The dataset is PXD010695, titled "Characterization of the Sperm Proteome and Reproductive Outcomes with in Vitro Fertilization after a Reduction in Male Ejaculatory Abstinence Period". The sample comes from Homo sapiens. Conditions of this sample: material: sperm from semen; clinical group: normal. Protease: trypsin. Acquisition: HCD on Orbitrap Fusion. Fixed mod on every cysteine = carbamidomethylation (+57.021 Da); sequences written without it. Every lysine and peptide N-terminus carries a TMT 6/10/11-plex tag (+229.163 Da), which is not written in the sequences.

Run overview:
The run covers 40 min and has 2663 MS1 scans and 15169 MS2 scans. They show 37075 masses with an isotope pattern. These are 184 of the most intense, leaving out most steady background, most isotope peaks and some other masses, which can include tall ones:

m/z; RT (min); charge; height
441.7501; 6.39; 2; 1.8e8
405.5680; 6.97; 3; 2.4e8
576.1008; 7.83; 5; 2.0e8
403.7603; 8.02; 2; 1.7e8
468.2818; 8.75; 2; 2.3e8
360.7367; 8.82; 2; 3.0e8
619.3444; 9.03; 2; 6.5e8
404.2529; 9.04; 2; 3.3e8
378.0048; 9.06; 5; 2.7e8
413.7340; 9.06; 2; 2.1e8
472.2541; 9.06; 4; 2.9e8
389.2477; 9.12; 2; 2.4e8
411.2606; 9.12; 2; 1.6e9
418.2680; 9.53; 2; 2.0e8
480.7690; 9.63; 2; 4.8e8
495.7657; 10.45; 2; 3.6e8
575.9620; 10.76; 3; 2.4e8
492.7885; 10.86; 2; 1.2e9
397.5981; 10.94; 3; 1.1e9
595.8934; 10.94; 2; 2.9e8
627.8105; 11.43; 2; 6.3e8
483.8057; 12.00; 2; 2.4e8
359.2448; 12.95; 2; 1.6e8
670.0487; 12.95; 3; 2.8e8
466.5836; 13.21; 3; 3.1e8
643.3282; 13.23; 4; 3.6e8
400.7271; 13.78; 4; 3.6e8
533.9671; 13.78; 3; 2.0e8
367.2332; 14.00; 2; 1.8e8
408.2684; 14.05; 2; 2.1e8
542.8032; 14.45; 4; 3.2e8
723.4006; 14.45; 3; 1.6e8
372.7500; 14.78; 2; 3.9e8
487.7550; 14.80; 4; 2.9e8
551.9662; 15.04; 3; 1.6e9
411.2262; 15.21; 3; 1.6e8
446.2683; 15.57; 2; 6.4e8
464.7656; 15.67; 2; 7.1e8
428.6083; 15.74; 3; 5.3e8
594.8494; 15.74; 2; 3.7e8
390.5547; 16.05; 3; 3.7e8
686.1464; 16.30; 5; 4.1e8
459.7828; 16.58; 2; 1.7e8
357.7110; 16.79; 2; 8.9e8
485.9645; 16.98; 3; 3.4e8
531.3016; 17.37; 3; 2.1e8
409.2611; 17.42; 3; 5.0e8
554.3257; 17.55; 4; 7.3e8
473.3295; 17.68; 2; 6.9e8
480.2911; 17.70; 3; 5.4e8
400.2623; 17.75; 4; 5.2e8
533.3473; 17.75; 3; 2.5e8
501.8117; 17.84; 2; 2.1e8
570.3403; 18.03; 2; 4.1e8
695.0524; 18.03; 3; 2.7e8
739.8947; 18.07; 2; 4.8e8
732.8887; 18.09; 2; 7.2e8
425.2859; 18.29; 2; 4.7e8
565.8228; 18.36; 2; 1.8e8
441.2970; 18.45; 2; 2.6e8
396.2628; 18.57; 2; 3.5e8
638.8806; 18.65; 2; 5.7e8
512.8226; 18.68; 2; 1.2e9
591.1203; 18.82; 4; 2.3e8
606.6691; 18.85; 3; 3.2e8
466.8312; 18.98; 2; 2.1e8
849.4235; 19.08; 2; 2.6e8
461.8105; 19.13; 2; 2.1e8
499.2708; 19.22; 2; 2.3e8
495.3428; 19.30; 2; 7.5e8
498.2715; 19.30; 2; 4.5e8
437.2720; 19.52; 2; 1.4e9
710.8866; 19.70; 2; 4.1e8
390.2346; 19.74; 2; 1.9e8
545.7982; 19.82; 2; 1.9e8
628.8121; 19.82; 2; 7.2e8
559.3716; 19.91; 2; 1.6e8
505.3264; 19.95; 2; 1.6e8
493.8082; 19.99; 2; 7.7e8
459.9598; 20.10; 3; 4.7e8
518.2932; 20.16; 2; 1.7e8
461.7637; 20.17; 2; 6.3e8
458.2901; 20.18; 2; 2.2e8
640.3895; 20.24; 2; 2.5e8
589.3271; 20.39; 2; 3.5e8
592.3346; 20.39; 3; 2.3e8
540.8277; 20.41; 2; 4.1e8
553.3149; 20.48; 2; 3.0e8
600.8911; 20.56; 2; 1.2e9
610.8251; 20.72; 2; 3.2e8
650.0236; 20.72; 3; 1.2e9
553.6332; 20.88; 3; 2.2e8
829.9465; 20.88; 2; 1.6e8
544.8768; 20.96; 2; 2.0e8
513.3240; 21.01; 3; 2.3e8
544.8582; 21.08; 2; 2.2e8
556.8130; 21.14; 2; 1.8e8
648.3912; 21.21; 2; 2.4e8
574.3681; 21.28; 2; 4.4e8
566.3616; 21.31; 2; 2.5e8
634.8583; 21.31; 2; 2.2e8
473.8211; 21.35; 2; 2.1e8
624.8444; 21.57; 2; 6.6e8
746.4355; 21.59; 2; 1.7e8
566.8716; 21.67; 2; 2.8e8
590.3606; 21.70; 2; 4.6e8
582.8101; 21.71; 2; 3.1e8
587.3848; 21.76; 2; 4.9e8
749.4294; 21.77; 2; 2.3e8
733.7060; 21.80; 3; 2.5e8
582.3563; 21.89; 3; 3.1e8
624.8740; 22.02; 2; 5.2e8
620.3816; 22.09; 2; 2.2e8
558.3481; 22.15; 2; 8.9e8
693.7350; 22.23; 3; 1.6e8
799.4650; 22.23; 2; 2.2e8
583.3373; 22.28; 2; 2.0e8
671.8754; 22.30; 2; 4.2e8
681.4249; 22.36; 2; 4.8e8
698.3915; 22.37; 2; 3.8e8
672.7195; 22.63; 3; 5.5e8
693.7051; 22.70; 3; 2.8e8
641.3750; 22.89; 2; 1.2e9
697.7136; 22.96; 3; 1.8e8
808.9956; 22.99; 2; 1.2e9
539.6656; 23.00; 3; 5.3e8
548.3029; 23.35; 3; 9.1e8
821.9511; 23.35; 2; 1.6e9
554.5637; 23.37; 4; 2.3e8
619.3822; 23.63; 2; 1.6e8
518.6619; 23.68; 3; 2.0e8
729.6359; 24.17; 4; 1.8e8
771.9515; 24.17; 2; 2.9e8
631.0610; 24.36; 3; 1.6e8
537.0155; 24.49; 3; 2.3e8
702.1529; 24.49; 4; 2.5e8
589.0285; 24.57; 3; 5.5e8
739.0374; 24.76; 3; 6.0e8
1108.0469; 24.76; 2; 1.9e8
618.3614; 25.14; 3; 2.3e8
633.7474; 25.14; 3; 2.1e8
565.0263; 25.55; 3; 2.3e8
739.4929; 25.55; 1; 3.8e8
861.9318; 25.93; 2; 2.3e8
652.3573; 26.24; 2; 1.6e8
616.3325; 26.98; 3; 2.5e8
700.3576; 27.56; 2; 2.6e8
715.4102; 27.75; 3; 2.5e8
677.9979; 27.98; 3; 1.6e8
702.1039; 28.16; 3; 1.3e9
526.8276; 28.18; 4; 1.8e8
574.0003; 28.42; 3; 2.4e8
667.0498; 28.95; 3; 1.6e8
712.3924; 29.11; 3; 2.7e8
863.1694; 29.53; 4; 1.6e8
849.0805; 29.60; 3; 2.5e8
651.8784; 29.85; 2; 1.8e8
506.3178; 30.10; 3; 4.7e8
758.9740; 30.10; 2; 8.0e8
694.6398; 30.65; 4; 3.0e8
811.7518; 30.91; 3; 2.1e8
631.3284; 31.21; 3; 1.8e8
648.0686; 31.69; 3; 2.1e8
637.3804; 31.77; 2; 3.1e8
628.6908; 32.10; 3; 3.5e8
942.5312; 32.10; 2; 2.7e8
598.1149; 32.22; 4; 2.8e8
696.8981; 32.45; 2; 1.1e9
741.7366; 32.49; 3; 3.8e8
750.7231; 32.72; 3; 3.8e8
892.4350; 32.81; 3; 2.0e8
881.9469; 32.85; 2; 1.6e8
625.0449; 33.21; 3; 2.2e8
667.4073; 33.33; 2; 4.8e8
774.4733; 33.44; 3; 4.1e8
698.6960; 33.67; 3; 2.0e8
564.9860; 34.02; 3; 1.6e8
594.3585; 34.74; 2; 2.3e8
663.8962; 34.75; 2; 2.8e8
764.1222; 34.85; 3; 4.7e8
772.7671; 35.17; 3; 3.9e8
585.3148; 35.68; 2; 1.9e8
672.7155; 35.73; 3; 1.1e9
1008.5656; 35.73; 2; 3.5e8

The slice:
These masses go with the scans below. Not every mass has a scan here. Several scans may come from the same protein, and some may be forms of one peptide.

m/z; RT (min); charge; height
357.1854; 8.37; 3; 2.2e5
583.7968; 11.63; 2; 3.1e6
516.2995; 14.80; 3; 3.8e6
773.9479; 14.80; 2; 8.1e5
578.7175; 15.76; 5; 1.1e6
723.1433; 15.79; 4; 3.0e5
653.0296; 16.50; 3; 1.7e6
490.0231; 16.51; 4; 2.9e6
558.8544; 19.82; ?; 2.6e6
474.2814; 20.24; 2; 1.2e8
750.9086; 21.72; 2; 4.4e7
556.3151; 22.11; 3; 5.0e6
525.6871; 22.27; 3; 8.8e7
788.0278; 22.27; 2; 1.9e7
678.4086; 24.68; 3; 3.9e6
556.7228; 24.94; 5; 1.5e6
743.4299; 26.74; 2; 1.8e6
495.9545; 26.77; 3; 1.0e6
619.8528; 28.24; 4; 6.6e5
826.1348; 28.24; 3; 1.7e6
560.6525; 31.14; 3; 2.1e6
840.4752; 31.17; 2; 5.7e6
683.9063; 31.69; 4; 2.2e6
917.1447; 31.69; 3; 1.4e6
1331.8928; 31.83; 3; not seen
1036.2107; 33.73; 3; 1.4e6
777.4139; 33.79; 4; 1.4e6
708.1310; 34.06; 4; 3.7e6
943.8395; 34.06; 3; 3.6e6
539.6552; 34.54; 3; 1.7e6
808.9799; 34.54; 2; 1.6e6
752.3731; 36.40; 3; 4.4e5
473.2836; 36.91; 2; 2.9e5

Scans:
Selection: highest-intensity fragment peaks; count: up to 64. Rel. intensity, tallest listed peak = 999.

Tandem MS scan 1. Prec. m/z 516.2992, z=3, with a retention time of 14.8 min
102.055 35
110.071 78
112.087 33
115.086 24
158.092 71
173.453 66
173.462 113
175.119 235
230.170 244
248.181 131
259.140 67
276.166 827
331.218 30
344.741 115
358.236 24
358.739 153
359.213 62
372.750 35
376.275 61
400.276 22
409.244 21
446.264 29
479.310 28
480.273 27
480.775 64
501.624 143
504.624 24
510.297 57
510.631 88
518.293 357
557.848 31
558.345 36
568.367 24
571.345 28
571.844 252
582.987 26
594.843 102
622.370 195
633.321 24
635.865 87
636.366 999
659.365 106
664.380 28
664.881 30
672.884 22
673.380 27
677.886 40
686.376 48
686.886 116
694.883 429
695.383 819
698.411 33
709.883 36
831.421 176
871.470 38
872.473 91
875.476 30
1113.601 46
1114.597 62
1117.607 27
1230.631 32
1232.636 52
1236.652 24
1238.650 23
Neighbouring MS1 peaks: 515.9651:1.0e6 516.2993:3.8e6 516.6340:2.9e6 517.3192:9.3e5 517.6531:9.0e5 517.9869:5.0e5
Candidate: EKPTDLETR
Est. probability: 99%
Competing matches: nothing close
From: Neurofibromin (NF1, P21359)
Ions assigned: 636.366 (b7^2+), 276.166 (y2), 518.293 (y4), 571.844 (b6^2+), 230.170 (cleaved tag), 175.119 (y1), 831.421 (y7), 358.739 (b2^2+), 686.886 (b8^2+), 594.843 (y8^2+), 510.631 (precursor-H2O^3+ 13C), 158.092 (y1-NH3), 259.140 (y2-NH3), 359.213 (b1), 510.297 (precursor-H2O^3+), 677.886 (b8-H2O^2+), 102.055 (imm. E), 112.087 (imm. R-NH3), 331.218 (a1), 633.321 (y5)

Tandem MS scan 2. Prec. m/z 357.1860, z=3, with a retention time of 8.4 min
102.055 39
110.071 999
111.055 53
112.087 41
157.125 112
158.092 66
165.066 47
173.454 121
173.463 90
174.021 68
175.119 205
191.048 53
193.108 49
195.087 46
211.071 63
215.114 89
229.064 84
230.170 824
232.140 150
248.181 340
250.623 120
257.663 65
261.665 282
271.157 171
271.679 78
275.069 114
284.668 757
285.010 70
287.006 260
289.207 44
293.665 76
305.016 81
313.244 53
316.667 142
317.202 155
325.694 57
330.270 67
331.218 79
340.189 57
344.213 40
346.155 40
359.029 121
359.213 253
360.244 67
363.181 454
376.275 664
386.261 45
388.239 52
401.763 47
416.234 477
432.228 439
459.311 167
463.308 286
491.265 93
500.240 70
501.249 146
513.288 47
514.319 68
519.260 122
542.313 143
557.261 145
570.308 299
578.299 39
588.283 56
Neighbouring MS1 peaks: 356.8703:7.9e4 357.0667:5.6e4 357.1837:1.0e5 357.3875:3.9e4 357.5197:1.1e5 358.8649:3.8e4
Candidate: EGPGHMGR
Est. probability: 99%
Competing matches: nothing close
From: Dynamin-binding protein (DNMBP, Q6XZF7)
Ions assigned: 110.071 (imm. H), 230.170 (cleaved tag), 416.234 (b2), 363.181 (y3), 570.308 (b4), 359.213 (b1), 175.119 (y1), 232.140 (y2), 557.261 (y5), 542.313 (a4), 250.623 (y4^2+), 215.114 (y2-NH3), 331.218 (a1), 500.240 (y4), 158.092 (y1-NH3), 388.239 (a2), 513.288 (b3), 112.087 (imm. R-NH3), 346.155 (y3-NH3), 102.055 (imm. E)

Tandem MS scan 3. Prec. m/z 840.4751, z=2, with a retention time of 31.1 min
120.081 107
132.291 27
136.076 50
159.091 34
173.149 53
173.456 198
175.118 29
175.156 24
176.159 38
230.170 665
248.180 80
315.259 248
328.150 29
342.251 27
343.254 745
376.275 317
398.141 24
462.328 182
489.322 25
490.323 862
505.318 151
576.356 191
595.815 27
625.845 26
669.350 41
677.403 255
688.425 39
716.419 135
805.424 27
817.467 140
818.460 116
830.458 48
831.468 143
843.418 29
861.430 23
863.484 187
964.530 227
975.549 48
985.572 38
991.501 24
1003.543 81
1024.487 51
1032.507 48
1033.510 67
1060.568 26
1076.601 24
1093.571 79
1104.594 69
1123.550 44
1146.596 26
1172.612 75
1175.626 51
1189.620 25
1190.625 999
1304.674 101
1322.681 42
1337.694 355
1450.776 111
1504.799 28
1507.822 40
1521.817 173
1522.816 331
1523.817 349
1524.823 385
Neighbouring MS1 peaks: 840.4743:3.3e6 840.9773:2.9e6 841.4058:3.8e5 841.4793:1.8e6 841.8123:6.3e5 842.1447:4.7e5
Candidate: LFPETWTAEK
Est. probability: 99%
Competing matches: nothing close
From: NADH dehydrogenase [ubiquinone] 1 alpha subcomplex assembly factor 4 (NDUFAF4, Q9P032)
Ions assigned: 1190.625 (y8), 490.323 (b2), 343.254 (b1), 230.170 (cleaved tag), 1337.694 (y9), 376.275 (y1), 677.403 (y4), 315.259 (a1), 964.530 (y6), 576.356 (y3), 863.484 (y5), 462.328 (a2), 505.318 (y2), 831.468 (precursor-H2O^2+), 817.467 (b5), 716.419 (b4), 120.081 (imm. F), 1304.674 (b9), 1003.543 (b6), 1093.571 (y7), 1172.612 (y8-H2O), 1104.594 (b7), 1175.626 (b8), 975.549 (a6), 669.350 (y9^2+), 688.425 (a4), 159.091 (imm. W), 328.150 (internal-PET), 595.815 (y8^2+), 1076.601 (a7)

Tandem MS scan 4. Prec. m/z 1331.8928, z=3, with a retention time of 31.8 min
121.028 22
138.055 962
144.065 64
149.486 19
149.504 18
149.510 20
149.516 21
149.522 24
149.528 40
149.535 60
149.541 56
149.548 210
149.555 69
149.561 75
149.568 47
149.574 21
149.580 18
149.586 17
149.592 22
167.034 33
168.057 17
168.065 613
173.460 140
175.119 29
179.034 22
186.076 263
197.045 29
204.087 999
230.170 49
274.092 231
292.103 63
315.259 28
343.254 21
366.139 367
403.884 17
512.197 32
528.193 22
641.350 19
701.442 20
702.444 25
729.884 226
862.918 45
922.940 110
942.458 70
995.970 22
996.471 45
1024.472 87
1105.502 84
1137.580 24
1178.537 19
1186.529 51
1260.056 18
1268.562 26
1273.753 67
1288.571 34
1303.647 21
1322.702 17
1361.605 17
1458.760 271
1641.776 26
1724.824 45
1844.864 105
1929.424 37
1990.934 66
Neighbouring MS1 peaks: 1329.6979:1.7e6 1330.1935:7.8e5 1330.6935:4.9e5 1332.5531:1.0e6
Candidate: unassigned

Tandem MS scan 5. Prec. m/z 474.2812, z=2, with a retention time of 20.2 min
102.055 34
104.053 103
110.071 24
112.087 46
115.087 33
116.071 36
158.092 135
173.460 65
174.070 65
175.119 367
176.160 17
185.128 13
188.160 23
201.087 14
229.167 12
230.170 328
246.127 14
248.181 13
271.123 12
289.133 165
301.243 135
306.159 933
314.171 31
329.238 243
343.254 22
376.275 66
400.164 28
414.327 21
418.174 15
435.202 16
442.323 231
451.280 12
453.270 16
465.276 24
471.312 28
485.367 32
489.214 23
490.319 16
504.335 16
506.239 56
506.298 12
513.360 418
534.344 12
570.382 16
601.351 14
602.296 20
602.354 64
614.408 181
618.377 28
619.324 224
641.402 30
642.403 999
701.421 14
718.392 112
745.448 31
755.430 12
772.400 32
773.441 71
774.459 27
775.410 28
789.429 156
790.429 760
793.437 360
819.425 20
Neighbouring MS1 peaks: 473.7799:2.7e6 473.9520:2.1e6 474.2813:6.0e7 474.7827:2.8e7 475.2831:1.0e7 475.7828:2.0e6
Candidate: none found

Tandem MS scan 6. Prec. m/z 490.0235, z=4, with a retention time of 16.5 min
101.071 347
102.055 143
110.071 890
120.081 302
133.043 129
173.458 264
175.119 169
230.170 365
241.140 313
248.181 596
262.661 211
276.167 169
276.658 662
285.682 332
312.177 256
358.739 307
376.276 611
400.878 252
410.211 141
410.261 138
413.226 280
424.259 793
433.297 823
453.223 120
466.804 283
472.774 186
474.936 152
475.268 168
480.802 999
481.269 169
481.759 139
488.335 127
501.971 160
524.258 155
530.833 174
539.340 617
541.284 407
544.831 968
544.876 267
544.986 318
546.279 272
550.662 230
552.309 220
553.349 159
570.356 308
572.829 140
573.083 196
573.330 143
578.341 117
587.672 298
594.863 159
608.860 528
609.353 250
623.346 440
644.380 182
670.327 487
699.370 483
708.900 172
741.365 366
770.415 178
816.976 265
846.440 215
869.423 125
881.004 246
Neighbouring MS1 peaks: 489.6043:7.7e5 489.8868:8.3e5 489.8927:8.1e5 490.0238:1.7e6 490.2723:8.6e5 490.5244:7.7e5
Candidate: KEMIQQAEQHTR
Est. probability: 99%
Competing matches: nothing close
From: Coiled-coil domain-containing protein 27 (CCDC27, Q2M243)
Ions assigned: 480.802 (b4^2+), 544.831 (b5^2+), 110.071 (imm. H), 424.259 (b3^2+), 608.860 (b6^2+), 670.327 (y5), 541.284 (y4), 741.365 (y6), 230.170 (cleaved tag), 101.071 (imm. Q), 358.739 (b2^2+), 413.226 (y3), 644.380 (b7^2+), 708.900 (b8^2+), 276.167 (y2), 175.119 (y1), 524.258 (y4-NH3), 102.055 (imm. E), 869.423 (y7)
Looks chimeric with: HNAAFCYK, charge 3, m/z 490.26; its peaks: 376.276 (y1), 481.269 (b2), 539.340 (y2), 552.309 (b3), 623.346 (b4), 699.370 (y3), 770.415 (b5), 846.440 (y4)

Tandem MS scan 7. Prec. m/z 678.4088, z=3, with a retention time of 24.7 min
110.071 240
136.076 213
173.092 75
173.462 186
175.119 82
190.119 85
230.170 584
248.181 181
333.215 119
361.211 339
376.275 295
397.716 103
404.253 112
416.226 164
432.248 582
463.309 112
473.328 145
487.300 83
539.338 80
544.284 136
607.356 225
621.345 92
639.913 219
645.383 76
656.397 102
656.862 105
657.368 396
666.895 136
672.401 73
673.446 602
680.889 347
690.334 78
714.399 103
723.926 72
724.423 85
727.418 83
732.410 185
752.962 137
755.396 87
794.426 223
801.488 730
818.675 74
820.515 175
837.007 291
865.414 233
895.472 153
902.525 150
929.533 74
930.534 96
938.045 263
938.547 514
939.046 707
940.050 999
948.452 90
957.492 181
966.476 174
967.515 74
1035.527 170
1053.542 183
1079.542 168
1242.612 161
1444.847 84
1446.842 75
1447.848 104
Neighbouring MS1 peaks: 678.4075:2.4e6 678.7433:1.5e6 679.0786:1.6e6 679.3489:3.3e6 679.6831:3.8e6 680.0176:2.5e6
Candidate: MAPPETKFPLSK
Est. probability: 99%
Competing matches: nothing close
From: EF-hand domain-containing family member B (EFHB, Q8N7U6)
Ions assigned: 801.488 (y10^2+), 673.446 (y4), 230.170 (cleaved tag), 432.248 (b2), 680.889 (b8^2+), 361.211 (b1), 376.275 (y1), 837.007 (y11^2+), 607.356 (b7^2+), 639.913 (y7^2+), 820.515 (y5), 752.962 (y9^2+), 333.215 (a1), 404.253 (a2), 463.309 (y2), 755.396 (b5), 929.533 (internal-PPETKF), 672.401 (precursor-H2O^3+)
Looks chimeric with: YLDEDTIYHLQPSGR, charge 3, m/z 679.35; its peaks: 175.119 (y1), 416.226 (y4), 544.284 (y5), 621.345 (b3), 657.368 (y6), 794.426 (y7), 865.414 (b5), 957.492 (y8), 1079.542 (b7), 1242.612 (b8)

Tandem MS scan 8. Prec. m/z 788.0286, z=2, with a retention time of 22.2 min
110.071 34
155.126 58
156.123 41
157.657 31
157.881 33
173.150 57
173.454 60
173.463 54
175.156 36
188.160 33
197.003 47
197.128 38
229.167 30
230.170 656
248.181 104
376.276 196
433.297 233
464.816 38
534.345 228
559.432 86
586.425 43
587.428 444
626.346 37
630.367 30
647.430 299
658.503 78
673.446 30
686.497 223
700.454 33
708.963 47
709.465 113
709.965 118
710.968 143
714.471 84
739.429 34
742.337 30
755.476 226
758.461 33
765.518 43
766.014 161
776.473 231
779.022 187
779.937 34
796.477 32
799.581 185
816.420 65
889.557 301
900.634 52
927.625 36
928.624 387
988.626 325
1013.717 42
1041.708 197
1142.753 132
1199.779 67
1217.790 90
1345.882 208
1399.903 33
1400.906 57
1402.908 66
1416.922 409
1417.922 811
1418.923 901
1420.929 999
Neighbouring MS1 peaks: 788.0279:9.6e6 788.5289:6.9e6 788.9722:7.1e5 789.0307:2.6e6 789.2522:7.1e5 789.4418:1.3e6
Candidate: KVLELTGK
Est. probability: 99%
Competing matches: nothing close
From: Glutamine amidotransferase-like class 1 domain-containing protein 3, mitochondrial (GATD3, P0DPI2)
Ions assigned: 230.170 (cleaved tag), 587.428 (b1), 928.624 (b4), 988.626 (y7), 889.557 (y6), 647.430 (y4), 433.297 (y2), 776.473 (y5), 534.345 (y3), 686.497 (b2), 1041.708 (b5), 376.276 (y1), 779.022 (precursor-H2O^2+), 799.581 (b3), 1142.753 (b6), 559.432 (a1), 658.503 (a2), 1199.779 (b7), 900.634 (a4), 1013.717 (a5), 464.816 (b4^2+), 758.461 (y5-H2O)

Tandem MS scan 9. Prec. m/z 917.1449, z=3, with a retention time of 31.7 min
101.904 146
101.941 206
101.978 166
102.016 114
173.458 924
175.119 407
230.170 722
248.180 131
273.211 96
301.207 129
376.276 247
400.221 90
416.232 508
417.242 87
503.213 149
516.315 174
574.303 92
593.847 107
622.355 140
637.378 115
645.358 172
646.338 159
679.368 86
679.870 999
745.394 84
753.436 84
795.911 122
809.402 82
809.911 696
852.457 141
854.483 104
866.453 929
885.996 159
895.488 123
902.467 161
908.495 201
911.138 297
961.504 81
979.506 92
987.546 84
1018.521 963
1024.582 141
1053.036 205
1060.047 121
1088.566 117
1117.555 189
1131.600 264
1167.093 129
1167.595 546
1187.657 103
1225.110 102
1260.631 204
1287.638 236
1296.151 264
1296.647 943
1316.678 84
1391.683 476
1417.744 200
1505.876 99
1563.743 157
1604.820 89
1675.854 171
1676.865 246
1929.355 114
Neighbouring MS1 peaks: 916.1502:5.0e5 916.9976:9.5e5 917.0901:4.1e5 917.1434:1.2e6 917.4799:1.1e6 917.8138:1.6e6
Candidate: ADGTGPTKGDMEIPFEEVLER
Est. probability: 99%
Competing matches: nothing close
From: Wolframin (WFS1, O76024)
Ions assigned: 679.870 (b10^2+), 1018.521 (y8), 866.453 (b13^2+), 230.170 (cleaved tag), 809.911 (b12^2+), 1167.595 (y19^2+), 416.232 (b2), 1391.683 (y11), 175.119 (y1), 911.138 (precursor-H2O^3+), 1131.600 (y9), 1053.036 (b16^2+), 1117.555 (b17^2+), 516.315 (y4), 645.358 (y5), 1563.743 (y13), 503.213 (internal-PFEE), 622.355 (b9^2+), 301.207 (b1), 1167.093 (b18^2+), 1060.047 (y16^2+), 1088.566 (y17^2+), 593.847 (b8^2+), 1225.110 (y20^2+), 273.211 (a1), 574.303 (b4), 979.506 (b15-H2O^2+), 400.221 (y3-NH3), 417.242 (y3), 745.394 (b11^2+)
Looks chimeric with: WTEYGLTFTEK, charge 2, m/z 917.00; its peaks: 376.276 (y1), 646.338 (b3), 753.436 (y4), 809.402 (b4), 854.483 (y5), 1024.582 (y7), 1187.657 (y8), 1417.744 (y10)

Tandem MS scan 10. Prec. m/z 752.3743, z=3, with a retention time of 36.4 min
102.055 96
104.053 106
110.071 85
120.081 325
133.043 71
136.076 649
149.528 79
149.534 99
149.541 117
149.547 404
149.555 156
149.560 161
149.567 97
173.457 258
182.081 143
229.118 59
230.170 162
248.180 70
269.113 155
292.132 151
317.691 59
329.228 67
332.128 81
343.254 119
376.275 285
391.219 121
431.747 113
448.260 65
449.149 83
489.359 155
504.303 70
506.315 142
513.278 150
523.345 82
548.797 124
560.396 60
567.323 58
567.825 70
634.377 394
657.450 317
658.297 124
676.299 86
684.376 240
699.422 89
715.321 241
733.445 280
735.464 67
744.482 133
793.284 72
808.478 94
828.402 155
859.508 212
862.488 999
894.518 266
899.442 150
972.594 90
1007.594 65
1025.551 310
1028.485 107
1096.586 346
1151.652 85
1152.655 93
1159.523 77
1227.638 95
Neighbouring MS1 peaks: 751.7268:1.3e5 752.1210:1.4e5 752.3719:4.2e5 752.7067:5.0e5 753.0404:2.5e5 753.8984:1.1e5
Candidate: LYQVEYAMEAIGHAGTCL
Est. probability: 99%
Competing matches: nothing close
From: Proteasome subunit alpha type-4 (PSMA4, P25789)
Ions assigned: 862.488 (b5), 136.076 (imm. Y), 634.377 (b3), 1096.586 (b7), 1025.551 (b6), 733.445 (b4), 715.321 (y7), 230.170 (cleaved tag), 828.402 (y8), 292.132 (y2), 899.442 (y9), 506.315 (b2), 658.297 (y6), 343.254 (b1), 1028.485 (y10), 104.053 (imm. M), 102.055 (imm. E), 1227.638 (b8), 110.071 (imm. H), 332.128 (internal-AME), 1159.523 (y11), 133.043 (imm. C(cam)), 229.118 (internal-VE)

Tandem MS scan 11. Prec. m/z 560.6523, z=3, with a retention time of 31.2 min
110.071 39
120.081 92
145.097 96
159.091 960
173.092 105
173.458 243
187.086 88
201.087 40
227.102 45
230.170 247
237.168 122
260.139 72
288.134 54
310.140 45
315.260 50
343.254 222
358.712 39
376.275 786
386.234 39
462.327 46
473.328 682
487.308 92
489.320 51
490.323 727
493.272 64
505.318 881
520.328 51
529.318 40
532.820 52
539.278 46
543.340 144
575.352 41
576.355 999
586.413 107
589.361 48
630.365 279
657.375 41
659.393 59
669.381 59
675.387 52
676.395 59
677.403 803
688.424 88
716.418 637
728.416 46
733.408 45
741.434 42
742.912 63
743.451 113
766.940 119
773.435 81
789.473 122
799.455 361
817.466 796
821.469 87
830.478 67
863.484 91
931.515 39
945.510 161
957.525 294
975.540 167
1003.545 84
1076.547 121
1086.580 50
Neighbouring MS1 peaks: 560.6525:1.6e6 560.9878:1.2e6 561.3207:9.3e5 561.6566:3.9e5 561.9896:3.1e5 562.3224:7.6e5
Same neutral mass as scan 3, at another charge and at about the same time. The peaks in common include scan 3's b4, b5, b6, y1, y2, y3, y4 and y5.
Candidate: LFPETWTAEK
Est. probability: 99%
Competing matches: nothing close
From: NADH dehydrogenase [ubiquinone] 1 alpha subcomplex assembly factor 4 (NDUFAF4, Q9P032)
Ions assigned: 576.355 (y3), 159.091 (imm. W), 505.318 (y2), 677.403 (y4), 817.466 (b5), 376.275 (y1), 490.323 (b2), 716.418 (b4), 799.455 (b5-H2O), 230.170 (cleaved tag), 343.254 (b1), 789.473 (a5), 1076.547 (y7-NH3), 173.092 (internal-TA), 145.097 (internal-TA-CO), 120.081 (imm. F), 487.308 (y2-H2O), 863.484 (y5), 688.424 (a4), 1003.545 (b6), 260.139 (internal-TW-CO), 659.393 (y4-H2O), 288.134 (internal-TW), 315.260 (a1), 1086.580 (b7-H2O), 462.327 (a2), 227.102 (internal-PE), 201.087 (internal-AE)

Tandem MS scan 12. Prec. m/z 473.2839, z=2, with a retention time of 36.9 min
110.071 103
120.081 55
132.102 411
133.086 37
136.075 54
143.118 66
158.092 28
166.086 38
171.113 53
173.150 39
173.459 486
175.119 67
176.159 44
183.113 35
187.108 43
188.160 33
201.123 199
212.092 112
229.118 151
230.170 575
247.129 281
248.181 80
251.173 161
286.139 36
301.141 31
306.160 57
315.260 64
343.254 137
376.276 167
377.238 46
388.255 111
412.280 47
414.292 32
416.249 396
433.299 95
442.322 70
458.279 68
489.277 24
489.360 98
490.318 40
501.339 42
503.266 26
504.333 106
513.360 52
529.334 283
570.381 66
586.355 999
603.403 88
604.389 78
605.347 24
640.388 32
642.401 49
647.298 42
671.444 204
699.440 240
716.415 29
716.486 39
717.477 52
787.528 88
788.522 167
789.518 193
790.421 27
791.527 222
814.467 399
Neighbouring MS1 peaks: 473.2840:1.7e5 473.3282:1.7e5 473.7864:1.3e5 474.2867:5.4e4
Candidate: unidentified

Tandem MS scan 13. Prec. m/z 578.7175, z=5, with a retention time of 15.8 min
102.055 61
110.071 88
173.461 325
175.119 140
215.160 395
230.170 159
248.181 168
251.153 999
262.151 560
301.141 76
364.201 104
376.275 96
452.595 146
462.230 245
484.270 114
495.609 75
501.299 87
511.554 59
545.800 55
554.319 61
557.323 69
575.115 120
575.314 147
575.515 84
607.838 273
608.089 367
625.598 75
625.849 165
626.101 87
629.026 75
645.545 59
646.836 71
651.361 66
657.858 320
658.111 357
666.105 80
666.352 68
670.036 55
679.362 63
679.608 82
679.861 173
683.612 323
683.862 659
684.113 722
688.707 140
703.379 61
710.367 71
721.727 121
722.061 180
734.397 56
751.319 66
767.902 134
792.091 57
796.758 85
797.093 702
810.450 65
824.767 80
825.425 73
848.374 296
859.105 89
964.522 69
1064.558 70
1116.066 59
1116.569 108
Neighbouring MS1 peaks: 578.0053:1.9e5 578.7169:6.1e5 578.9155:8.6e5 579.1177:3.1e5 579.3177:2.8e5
Candidate: RDPEVGKDELSKPSSDAESR
Est. probability: 99%
Competing matches: nothing close
From: Transforming acidic coiled-coil-containing protein 2 (TACC2, O95359)
Ions assigned: 251.153 (b2^2+), 797.093 (y18^3+), 262.151 (y2), 848.374 (y8), 462.230 (y4), 722.061 (y16^3+ 13C), 230.170 (cleaved tag), 575.314 (precursor-NH3^5+), 452.595 (b8^3+), 688.707 (y15^3+), 175.119 (y1), 767.902 (y12^2+), 721.727 (y16^3+), 575.115 (precursor-H2O^5+), 484.270 (b2-NH3), 364.201 (b4^2+), 501.299 (b2), 575.515 (precursor-NH3^5+ 13C), 495.609 (b9^3+), 710.367 (b4-NH3), 646.836 (y10^2+), 751.319 (y7), 102.055 (imm. E), 703.379 (y11^2+), 734.397 (b9-NH3^2+)

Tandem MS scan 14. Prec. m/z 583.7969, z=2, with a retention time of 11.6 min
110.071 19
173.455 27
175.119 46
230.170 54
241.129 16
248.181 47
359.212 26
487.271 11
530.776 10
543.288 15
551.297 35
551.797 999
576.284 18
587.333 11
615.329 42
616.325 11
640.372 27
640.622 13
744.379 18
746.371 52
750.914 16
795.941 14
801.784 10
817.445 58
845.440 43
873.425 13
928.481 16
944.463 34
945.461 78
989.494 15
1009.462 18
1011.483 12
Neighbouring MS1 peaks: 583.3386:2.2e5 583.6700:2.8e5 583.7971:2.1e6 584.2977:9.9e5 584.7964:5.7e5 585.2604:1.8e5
Candidate: EQQMVM(+15.99)R
Est. probability: 90%
Competing matches: nothing close
From: Protein transport protein Sec61 subunit alpha isoform 1 (SEC61A1, P61619) (or a close relative)
Ions assigned: 551.797 (precursor-CH4SO^2+), 817.445 (a5), 230.170 (cleaved tag), 746.371 (b4), 175.119 (y1), 845.440 (b5), 615.329 (b3), 359.212 (b1), 744.379 (y6-CH4SO), 928.481 (b6-CH4SO), 587.333 (a3), 487.271 (b2), 616.325 (y5-CH4SO)

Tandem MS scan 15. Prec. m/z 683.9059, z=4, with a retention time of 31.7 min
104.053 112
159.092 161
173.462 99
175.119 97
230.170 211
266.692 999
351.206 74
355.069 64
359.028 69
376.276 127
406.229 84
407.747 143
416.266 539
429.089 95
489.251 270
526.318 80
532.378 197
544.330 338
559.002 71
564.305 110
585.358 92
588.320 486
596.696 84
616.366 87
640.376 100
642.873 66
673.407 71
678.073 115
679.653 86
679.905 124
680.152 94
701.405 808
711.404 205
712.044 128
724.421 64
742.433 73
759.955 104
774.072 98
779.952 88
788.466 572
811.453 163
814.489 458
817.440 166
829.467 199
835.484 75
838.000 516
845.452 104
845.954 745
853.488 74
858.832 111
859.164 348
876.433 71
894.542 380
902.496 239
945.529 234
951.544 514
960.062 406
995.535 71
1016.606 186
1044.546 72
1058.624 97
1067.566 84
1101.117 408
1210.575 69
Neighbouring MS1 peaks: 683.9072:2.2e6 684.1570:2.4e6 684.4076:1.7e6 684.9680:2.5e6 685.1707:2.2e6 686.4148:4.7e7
Candidate: GSDVIIMLVGNKTDLADKR
Est. probability: 99%
Competing matches: nothing close
From: Ras-related protein Rab-6A (RAB6A, P20340) (or a close relative)
Ions assigned: 266.692 (y2^2+), 701.405 (b5), 788.466 (y10^2+), 416.266 (y5^2+), 838.000 (y11^2+), 951.544 (b14^2+), 588.320 (b4), 814.489 (b6), 1101.117 (b17^2+), 960.062 (y13^2+), 894.542 (y12^2+), 544.330 (internal-ADK), 489.251 (b3), 945.529 (b7), 230.170 (cleaved tag), 532.378 (y2), 1016.606 (y14^2+), 679.905 (precursor-NH3^4+ 13C), 678.073 (y14^3+), 104.053 (imm. M), 759.955 (y9^2+), 640.376 (y13^3+), 175.119 (y1), 680.152 (precursor-NH3^4+ 13C2), 779.952 (y10-NH3^2+), 679.653 (precursor-NH3^4+), 596.696 (y12^3+), 559.002 (y11^3+), 673.407 (a5)

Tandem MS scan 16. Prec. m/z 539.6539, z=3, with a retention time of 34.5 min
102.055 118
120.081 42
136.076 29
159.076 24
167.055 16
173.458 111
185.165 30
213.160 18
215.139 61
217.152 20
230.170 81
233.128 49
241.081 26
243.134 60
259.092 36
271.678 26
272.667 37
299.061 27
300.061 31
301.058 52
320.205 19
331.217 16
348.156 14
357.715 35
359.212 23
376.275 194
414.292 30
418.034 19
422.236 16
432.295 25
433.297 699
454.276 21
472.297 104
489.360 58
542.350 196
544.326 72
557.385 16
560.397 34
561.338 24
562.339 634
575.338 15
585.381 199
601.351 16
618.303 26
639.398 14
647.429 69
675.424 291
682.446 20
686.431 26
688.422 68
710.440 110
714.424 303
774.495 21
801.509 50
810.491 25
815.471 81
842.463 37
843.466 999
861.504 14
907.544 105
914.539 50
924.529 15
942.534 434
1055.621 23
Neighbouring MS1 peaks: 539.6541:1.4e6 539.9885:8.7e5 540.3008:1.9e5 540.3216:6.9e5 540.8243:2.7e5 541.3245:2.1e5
Candidate: ELLEEVLEGK
Est. probability: 99%
Competing matches: nothing close
From: Cingulin (CGN, Q9P2M7)
Ions assigned: 843.466 (b5), 433.297 (y2), 562.339 (y3), 942.534 (b6), 714.424 (b4), 675.424 (y4), 585.381 (b3), 376.275 (y1), 102.055 (imm. E), 472.297 (b2), 230.170 (cleaved tag), 815.471 (a5), 544.326 (y3-H2O), 215.139 (internal-LE-CO), 243.134 (internal-LE), 914.539 (a6), 272.667 (y3-H2O^2+), 259.092 (internal-EE), 185.165 (internal-VL-CO), 686.431 (a4), 241.081 (internal-EE-H2O), 1055.621 (b7), 359.212 (b1), 774.495 (y5), 217.152 (y2^2+), 213.160 (internal-VL), 331.217 (a1), 557.385 (a3), 924.529 (b6-H2O)

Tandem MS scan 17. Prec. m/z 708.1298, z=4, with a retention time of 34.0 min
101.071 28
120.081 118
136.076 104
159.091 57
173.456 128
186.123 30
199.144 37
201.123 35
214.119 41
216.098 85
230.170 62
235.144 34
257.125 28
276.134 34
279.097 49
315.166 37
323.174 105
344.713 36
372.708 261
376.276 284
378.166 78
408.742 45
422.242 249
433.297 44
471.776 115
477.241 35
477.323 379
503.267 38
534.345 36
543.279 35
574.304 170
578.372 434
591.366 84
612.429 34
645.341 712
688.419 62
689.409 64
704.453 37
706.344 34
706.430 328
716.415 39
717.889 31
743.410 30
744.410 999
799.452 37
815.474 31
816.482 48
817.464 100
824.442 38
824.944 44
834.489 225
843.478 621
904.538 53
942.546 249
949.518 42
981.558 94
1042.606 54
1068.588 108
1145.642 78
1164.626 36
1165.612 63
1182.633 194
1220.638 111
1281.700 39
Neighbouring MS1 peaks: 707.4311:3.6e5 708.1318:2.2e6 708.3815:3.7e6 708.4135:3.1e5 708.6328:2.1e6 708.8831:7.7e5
Candidate: DSAAAVVVYDITNVNSFQQTTK
Est. probability: 99%
Competing matches: nothing close
From: a variant or close relative of Ras-related protein Rab-6A (RAB6A, P20340)
Ions assigned: 744.410 (b6), 645.341 (b5), 843.478 (b7), 578.372 (y3), 477.323 (y2), 706.430 (y4), 376.276 (y1), 942.546 (b8), 834.489 (y5), 1182.633 (y8), 574.304 (b4), 120.081 (imm. F), 1220.638 (b10), 1068.588 (y7), 136.076 (imm. Y), 817.464 (y5-NH3), 981.558 (y6), 216.098 (internal-TN), 378.166 (internal-VYD), 689.409 (y4-NH3), 1165.612 (y8-NH3), 688.419 (y4-H2O), 230.170 (cleaved tag), 279.097 (internal-YD), 816.482 (y5-H2O), 408.742 (y5-H2O^2+), 214.119 (internal-NV), 1281.700 (y9), 716.415 (a6), 503.267 (b3), 315.166 (internal-TNV), 199.144 (internal-VV), 1164.626 (y8-H2O), 344.713 (y4-H2O^2+), 276.134 (internal-FQ), 186.123 (internal-NV-CO), 101.071 (imm. Q), 257.125 (internal-QQ)

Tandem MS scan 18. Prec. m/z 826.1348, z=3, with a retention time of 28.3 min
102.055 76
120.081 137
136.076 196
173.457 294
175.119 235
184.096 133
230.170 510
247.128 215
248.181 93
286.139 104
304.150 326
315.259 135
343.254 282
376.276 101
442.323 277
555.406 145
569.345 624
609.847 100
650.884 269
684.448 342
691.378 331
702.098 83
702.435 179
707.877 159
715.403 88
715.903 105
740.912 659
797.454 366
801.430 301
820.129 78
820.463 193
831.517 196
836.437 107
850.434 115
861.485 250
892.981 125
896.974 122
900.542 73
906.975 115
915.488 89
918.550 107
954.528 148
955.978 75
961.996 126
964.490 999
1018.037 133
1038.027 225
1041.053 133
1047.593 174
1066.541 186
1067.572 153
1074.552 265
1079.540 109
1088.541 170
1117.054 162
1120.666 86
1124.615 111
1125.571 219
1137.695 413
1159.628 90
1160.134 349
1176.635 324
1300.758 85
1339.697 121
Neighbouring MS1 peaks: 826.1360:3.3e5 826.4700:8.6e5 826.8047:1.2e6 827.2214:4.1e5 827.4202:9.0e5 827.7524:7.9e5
Candidate: LVIEFSEEYPNKPPTVR
Est. probability: 99%
Competing matches: nothing close
From: Ubiquitin-conjugating enzyme E2 B (UBE2B, P63146)
Ions assigned: 569.345 (y5), 230.170 (cleaved tag), 1137.695 (y8), 684.448 (b4), 1176.635 (b8), 343.254 (b1), 442.323 (b2), 650.884 (y9^2+), 175.119 (y1), 136.076 (imm. Y), 831.517 (b5), 820.463 (precursor-NH3^3+), 1047.593 (b7), 1067.572 (y16^2+), 954.528 (b12^2+), 555.406 (b3), 120.081 (imm. F), 315.259 (a1), 1018.037 (y15^2+), 896.974 (y13^2+), 1339.697 (b9), 918.550 (b6), 715.903 (y10^2+ 13C), 715.403 (y10^2+), 1120.666 (y8-NH3), 1300.758 (y9), 820.129 (precursor-H2O^3+), 102.055 (imm. E), 900.542 (b6-H2O)

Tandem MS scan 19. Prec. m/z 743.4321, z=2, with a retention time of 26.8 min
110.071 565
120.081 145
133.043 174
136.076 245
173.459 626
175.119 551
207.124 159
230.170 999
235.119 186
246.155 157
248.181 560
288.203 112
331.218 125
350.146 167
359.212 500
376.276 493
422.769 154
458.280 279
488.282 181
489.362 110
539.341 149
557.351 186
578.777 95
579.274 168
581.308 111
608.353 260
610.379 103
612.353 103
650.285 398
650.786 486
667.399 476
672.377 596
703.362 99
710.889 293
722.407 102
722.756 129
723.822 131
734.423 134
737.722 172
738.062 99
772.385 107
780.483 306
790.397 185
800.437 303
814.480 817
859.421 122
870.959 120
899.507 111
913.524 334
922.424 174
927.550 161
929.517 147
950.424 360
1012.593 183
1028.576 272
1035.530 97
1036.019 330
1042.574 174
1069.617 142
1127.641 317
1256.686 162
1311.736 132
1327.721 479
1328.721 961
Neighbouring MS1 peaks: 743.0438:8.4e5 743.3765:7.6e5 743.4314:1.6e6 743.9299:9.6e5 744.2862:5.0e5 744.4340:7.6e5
Candidate: EVVDAGLVGLER
Est. probability: 99%
Competing matches: nothing close
From: Transforming acidic coiled-coil-containing protein 2 (TACC2, O95359)
Ions assigned: 230.170 (cleaved tag), 814.480 (y8), 672.377 (b4), 175.119 (y1), 359.212 (b1), 913.524 (b7), 1127.641 (y11), 800.437 (b6), 458.280 (b2), 1028.576 (y10), 557.351 (b3), 1012.593 (b8), 539.341 (b3-H2O), 929.517 (y9), 1069.617 (b9), 734.423 (precursor-H2O^2+), 1311.736 (b11), 331.218 (a1)

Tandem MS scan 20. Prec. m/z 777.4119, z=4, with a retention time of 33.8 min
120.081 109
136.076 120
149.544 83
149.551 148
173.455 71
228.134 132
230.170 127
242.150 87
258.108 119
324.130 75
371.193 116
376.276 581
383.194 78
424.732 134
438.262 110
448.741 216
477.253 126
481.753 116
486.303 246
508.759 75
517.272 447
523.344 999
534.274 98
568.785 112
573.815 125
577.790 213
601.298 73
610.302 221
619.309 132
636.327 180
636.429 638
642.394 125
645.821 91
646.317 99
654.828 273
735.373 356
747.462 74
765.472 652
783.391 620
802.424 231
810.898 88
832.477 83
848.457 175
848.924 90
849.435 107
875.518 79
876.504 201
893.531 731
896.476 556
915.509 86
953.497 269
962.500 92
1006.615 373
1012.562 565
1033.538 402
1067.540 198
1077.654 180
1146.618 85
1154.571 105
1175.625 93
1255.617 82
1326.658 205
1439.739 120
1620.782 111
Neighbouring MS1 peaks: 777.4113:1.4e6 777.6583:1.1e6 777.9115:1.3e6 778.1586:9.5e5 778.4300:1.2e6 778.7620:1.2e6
Candidate: TTSSEINAIVGAIPSTCYPICGVPTIR
Est. probability: 90%
Competing matches: nothing close
From: EF-hand domain-containing family member B (EFHB, Q8N7U6)
Ions assigned: 1012.562 (y9), 1033.538 (b8), 735.373 (b5), 486.303 (y4), 802.424 (y7), 848.457 (b6), 228.134 (internal-VGA), 230.170 (cleaved tag), 642.394 (y6), 136.076 (imm. Y), 1620.782 (y14), 1175.625 (y10), 962.500 (b7), 810.898 (y14^2+), 242.150 (internal-GAI), 915.509 (y8), 1146.618 (b9)

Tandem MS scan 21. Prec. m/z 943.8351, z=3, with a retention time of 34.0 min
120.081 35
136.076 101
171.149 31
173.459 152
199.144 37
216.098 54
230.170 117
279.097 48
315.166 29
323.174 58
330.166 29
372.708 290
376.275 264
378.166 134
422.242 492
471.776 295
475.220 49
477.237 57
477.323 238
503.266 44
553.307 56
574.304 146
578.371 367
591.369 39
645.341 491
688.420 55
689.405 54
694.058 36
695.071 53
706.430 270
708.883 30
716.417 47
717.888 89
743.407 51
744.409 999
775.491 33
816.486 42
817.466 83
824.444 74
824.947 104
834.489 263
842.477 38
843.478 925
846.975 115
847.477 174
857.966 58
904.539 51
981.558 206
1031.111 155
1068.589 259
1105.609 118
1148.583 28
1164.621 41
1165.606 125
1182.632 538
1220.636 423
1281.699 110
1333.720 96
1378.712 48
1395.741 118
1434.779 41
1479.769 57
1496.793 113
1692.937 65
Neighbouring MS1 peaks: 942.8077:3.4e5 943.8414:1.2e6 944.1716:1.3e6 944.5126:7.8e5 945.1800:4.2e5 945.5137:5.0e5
The same neutral mass as scan 17, in a different charge state and at about the same time. The peaks in common include that scan's y2, y3, y4, y5, y6, y7, y8 and y9.
Candidate: DSAAAVVVYDITNVNSFQQTTK
Est. probability: 90%
Competing matches: nothing close
From: a variant or close relative of Ras-related protein Rab-6A (RAB6A, P20340)
Ions assigned: 744.409 (b6), 843.478 (b7), 1182.632 (y8), 645.341 (b5), 1220.636 (b10), 578.371 (y3), 706.430 (y4), 376.275 (y1), 834.489 (y5), 1068.589 (y7), 477.323 (y2), 981.558 (y6), 574.304 (b4), 378.166 (internal-VYD), 1165.606 (y8-NH3), 1105.609 (b9), 1395.741 (y10), 230.170 (cleaved tag), 1496.793 (y11), 1281.699 (y9), 136.076 (imm. Y), 1333.720 (b11), 817.466 (y5-NH3), 1479.769 (y11-NH3), 477.237 (internal-VVYD), 688.420 (y4-H2O), 689.405 (y4-NH3), 216.098 (internal-TN), 279.097 (internal-YD), 1378.712 (y10-NH3), 716.417 (a6), 503.266 (b3), 1434.779 (b12), 1164.621 (y8-H2O), 199.144 (internal-VV), 120.081 (imm. F), 171.149 (internal-VV-CO), 315.166 (internal-TNV), 330.166 (internal-DIT)

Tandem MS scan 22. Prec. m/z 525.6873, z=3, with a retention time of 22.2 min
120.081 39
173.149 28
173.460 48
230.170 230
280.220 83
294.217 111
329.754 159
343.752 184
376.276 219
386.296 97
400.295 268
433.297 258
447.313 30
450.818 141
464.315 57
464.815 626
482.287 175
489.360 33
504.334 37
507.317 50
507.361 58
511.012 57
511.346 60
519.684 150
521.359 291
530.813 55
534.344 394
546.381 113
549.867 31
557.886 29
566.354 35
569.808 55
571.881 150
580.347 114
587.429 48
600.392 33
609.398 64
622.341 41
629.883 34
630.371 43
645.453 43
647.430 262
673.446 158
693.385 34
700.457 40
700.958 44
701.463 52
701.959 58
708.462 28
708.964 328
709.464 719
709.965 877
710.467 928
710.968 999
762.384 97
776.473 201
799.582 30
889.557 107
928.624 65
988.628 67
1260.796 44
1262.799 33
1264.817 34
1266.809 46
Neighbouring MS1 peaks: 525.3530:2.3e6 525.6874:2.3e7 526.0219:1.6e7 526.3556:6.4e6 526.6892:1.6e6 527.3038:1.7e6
The same neutral mass as scan 8, in a different charge state and at about the same time. Recurring here: scan 8's b4^2+, y1, y2, y3, y4, y5, y6 and y7.
Candidate: KVLELTGK
Est. probability: 99%
Competing matches: nothing close
From: Glutamine amidotransferase-like class 1 domain-containing protein 3, mitochondrial (GATD3, P0DPI2)
Ions assigned: 464.815 (b4^2+), 534.344 (y3), 521.359 (b5^2+), 400.295 (b3^2+), 647.430 (y4), 433.297 (y2), 230.170 (cleaved tag), 376.276 (y1), 776.473 (y5), 343.752 (b2^2+), 519.684 (precursor-H2O^3+), 571.881 (b6^2+), 294.217 (b1^2+), 889.557 (y6), 988.628 (y7), 928.624 (b4), 587.429 (b1), 600.392 (b7^2+), 799.582 (b3)

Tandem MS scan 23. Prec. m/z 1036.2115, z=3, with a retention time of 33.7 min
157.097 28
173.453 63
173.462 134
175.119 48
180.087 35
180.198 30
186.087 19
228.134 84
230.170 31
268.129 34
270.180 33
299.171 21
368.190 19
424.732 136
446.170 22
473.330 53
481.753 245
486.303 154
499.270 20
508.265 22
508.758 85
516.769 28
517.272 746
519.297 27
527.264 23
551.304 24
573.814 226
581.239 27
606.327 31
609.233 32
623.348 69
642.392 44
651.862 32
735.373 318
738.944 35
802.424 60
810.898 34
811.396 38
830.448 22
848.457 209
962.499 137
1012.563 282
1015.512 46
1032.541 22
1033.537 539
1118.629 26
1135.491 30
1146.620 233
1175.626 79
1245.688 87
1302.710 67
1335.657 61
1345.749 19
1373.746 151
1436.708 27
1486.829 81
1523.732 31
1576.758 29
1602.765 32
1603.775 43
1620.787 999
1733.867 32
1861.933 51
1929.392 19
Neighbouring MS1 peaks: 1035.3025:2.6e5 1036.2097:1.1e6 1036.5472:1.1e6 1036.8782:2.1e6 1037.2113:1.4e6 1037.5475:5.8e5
The same neutral mass as scan 20, in a different charge state and at about the same time. Shared peaks include scan 20's b9, y4, y6, y7, y9, y10, y14 and y14^2+.
Candidate: TTSSEINAIVGAIPSTCYPICGVPTIR
Est. probability: 99%
Competing matches: nothing close
From: EF-hand domain-containing family member B (EFHB, Q8N7U6)
Ions assigned: 1620.787 (y14), 1033.537 (b8), 735.373 (b5), 1012.563 (y9), 1146.620 (b9), 848.457 (b6), 486.303 (y4), 1373.746 (b12), 962.499 (b7), 1245.688 (b10), 228.134 (internal-IN), 1486.829 (b13), 1175.626 (y10), 1302.710 (b11), 1335.657 (y11), 802.424 (y7), 1861.933 (y17), 175.119 (y1), 642.392 (y6), 1603.775 (y14-H2O 13C), 811.396 (y14^2+ 13C), 810.898 (y14^2+), 270.180 (internal-IVG), 1733.867 (y15), 1602.765 (y14-H2O), 609.233 (internal-PSTCY), 606.327 (b4), 1523.732 (y13), 230.170 (cleaved tag), 157.097 (internal-VG), 1436.708 (y12), 519.297 (b3), 1118.629 (a9), 527.264 (internal-PICGV), 446.170 (internal-PSTC), 830.448 (b6-H2O), 299.171 (internal-INA), 186.087 (internal-NA), 1345.749 (a12)

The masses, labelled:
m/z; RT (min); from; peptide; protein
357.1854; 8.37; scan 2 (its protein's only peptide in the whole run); EGPGHMGR; DNMBP (rests on one peptide)
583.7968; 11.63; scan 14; EQQMVM(+15.99)R; SEC61A1 (or a close relative)
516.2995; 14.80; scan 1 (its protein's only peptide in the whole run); EKPTDLETR; NF1 (rests on one peptide)
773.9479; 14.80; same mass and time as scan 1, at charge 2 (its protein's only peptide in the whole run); EKPTDLETR; NF1 (rests on one peptide)
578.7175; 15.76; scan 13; RDPEVGKDELSKPSSDAESR; TACC2
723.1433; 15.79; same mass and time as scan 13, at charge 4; RDPEVGKDELSKPSSDAESR; TACC2
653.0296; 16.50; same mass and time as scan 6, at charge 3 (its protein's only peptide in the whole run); KEMIQQAEQHTR; CCDC27 (rests on one peptide)
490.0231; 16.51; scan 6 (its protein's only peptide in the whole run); KEMIQQAEQHTR; CCDC27 (rests on one peptide)
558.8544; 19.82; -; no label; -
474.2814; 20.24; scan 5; no label; -
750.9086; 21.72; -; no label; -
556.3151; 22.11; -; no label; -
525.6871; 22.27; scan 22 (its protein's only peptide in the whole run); KVLELTGK; GATD3 (rests on one peptide)
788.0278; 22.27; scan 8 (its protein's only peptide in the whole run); KVLELTGK; GATD3 (rests on one peptide)
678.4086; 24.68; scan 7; MAPPETKFPLSK; EFHB
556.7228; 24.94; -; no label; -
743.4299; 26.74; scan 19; EVVDAGLVGLER; TACC2
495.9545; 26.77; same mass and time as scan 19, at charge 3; EVVDAGLVGLER; TACC2
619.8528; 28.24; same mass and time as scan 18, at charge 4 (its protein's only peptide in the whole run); LVIEFSEEYPNKPPTVR; UBE2B (rests on one peptide)
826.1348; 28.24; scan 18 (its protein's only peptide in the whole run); LVIEFSEEYPNKPPTVR; UBE2B (rests on one peptide)
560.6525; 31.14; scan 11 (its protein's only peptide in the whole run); LFPETWTAEK; NDUFAF4 (rests on one peptide)
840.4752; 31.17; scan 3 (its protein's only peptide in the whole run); LFPETWTAEK; NDUFAF4 (rests on one peptide)
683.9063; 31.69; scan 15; GSDVIIMLVGNKTDLADKR; RAB6A (or a close relative)
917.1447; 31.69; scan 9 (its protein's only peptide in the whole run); ADGTGPTKGDMEIPFEEVLER; WFS1 (rests on one peptide)
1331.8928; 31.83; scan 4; no label; -
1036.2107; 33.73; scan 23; TTSSEINAIVGAIPSTCYPICGVPTIR; EFHB
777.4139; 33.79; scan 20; TTSSEINAIVGAIPSTCYPICGVPTIR; EFHB
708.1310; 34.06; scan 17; DSAAAVVVYDITNVNSFQQTTK; a variant or close relative of RAB6A
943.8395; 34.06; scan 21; DSAAAVVVYDITNVNSFQQTTK; a variant or close relative of RAB6A
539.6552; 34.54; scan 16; ELLEEVLEGK; CGN
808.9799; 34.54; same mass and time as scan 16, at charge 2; ELLEEVLEGK; CGN
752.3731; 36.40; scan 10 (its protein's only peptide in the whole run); LYQVEYAMEAIGHAGTCL; PSMA4 (rests on one peptide)
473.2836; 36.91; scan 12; no label; -

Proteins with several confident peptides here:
- Scans 7, 20 and 23: 2 peptides of EF-hand domain-containing family member B (EFHB, Q8N7U6). These scans cover residues 57-68 and 700-726 of its 833 residues.
- Scans 13 and 19: 2 peptides of Transforming acidic coiled-coil-containing protein 2 (TACC2, O95359). These scans cover residues 459-470 and 606-625 of its 2948 residues.
- Scans 15, 17 and 21: 2 peptides of Ras-related protein Rab-6A (RAB6A, P20340) or of its close relatives.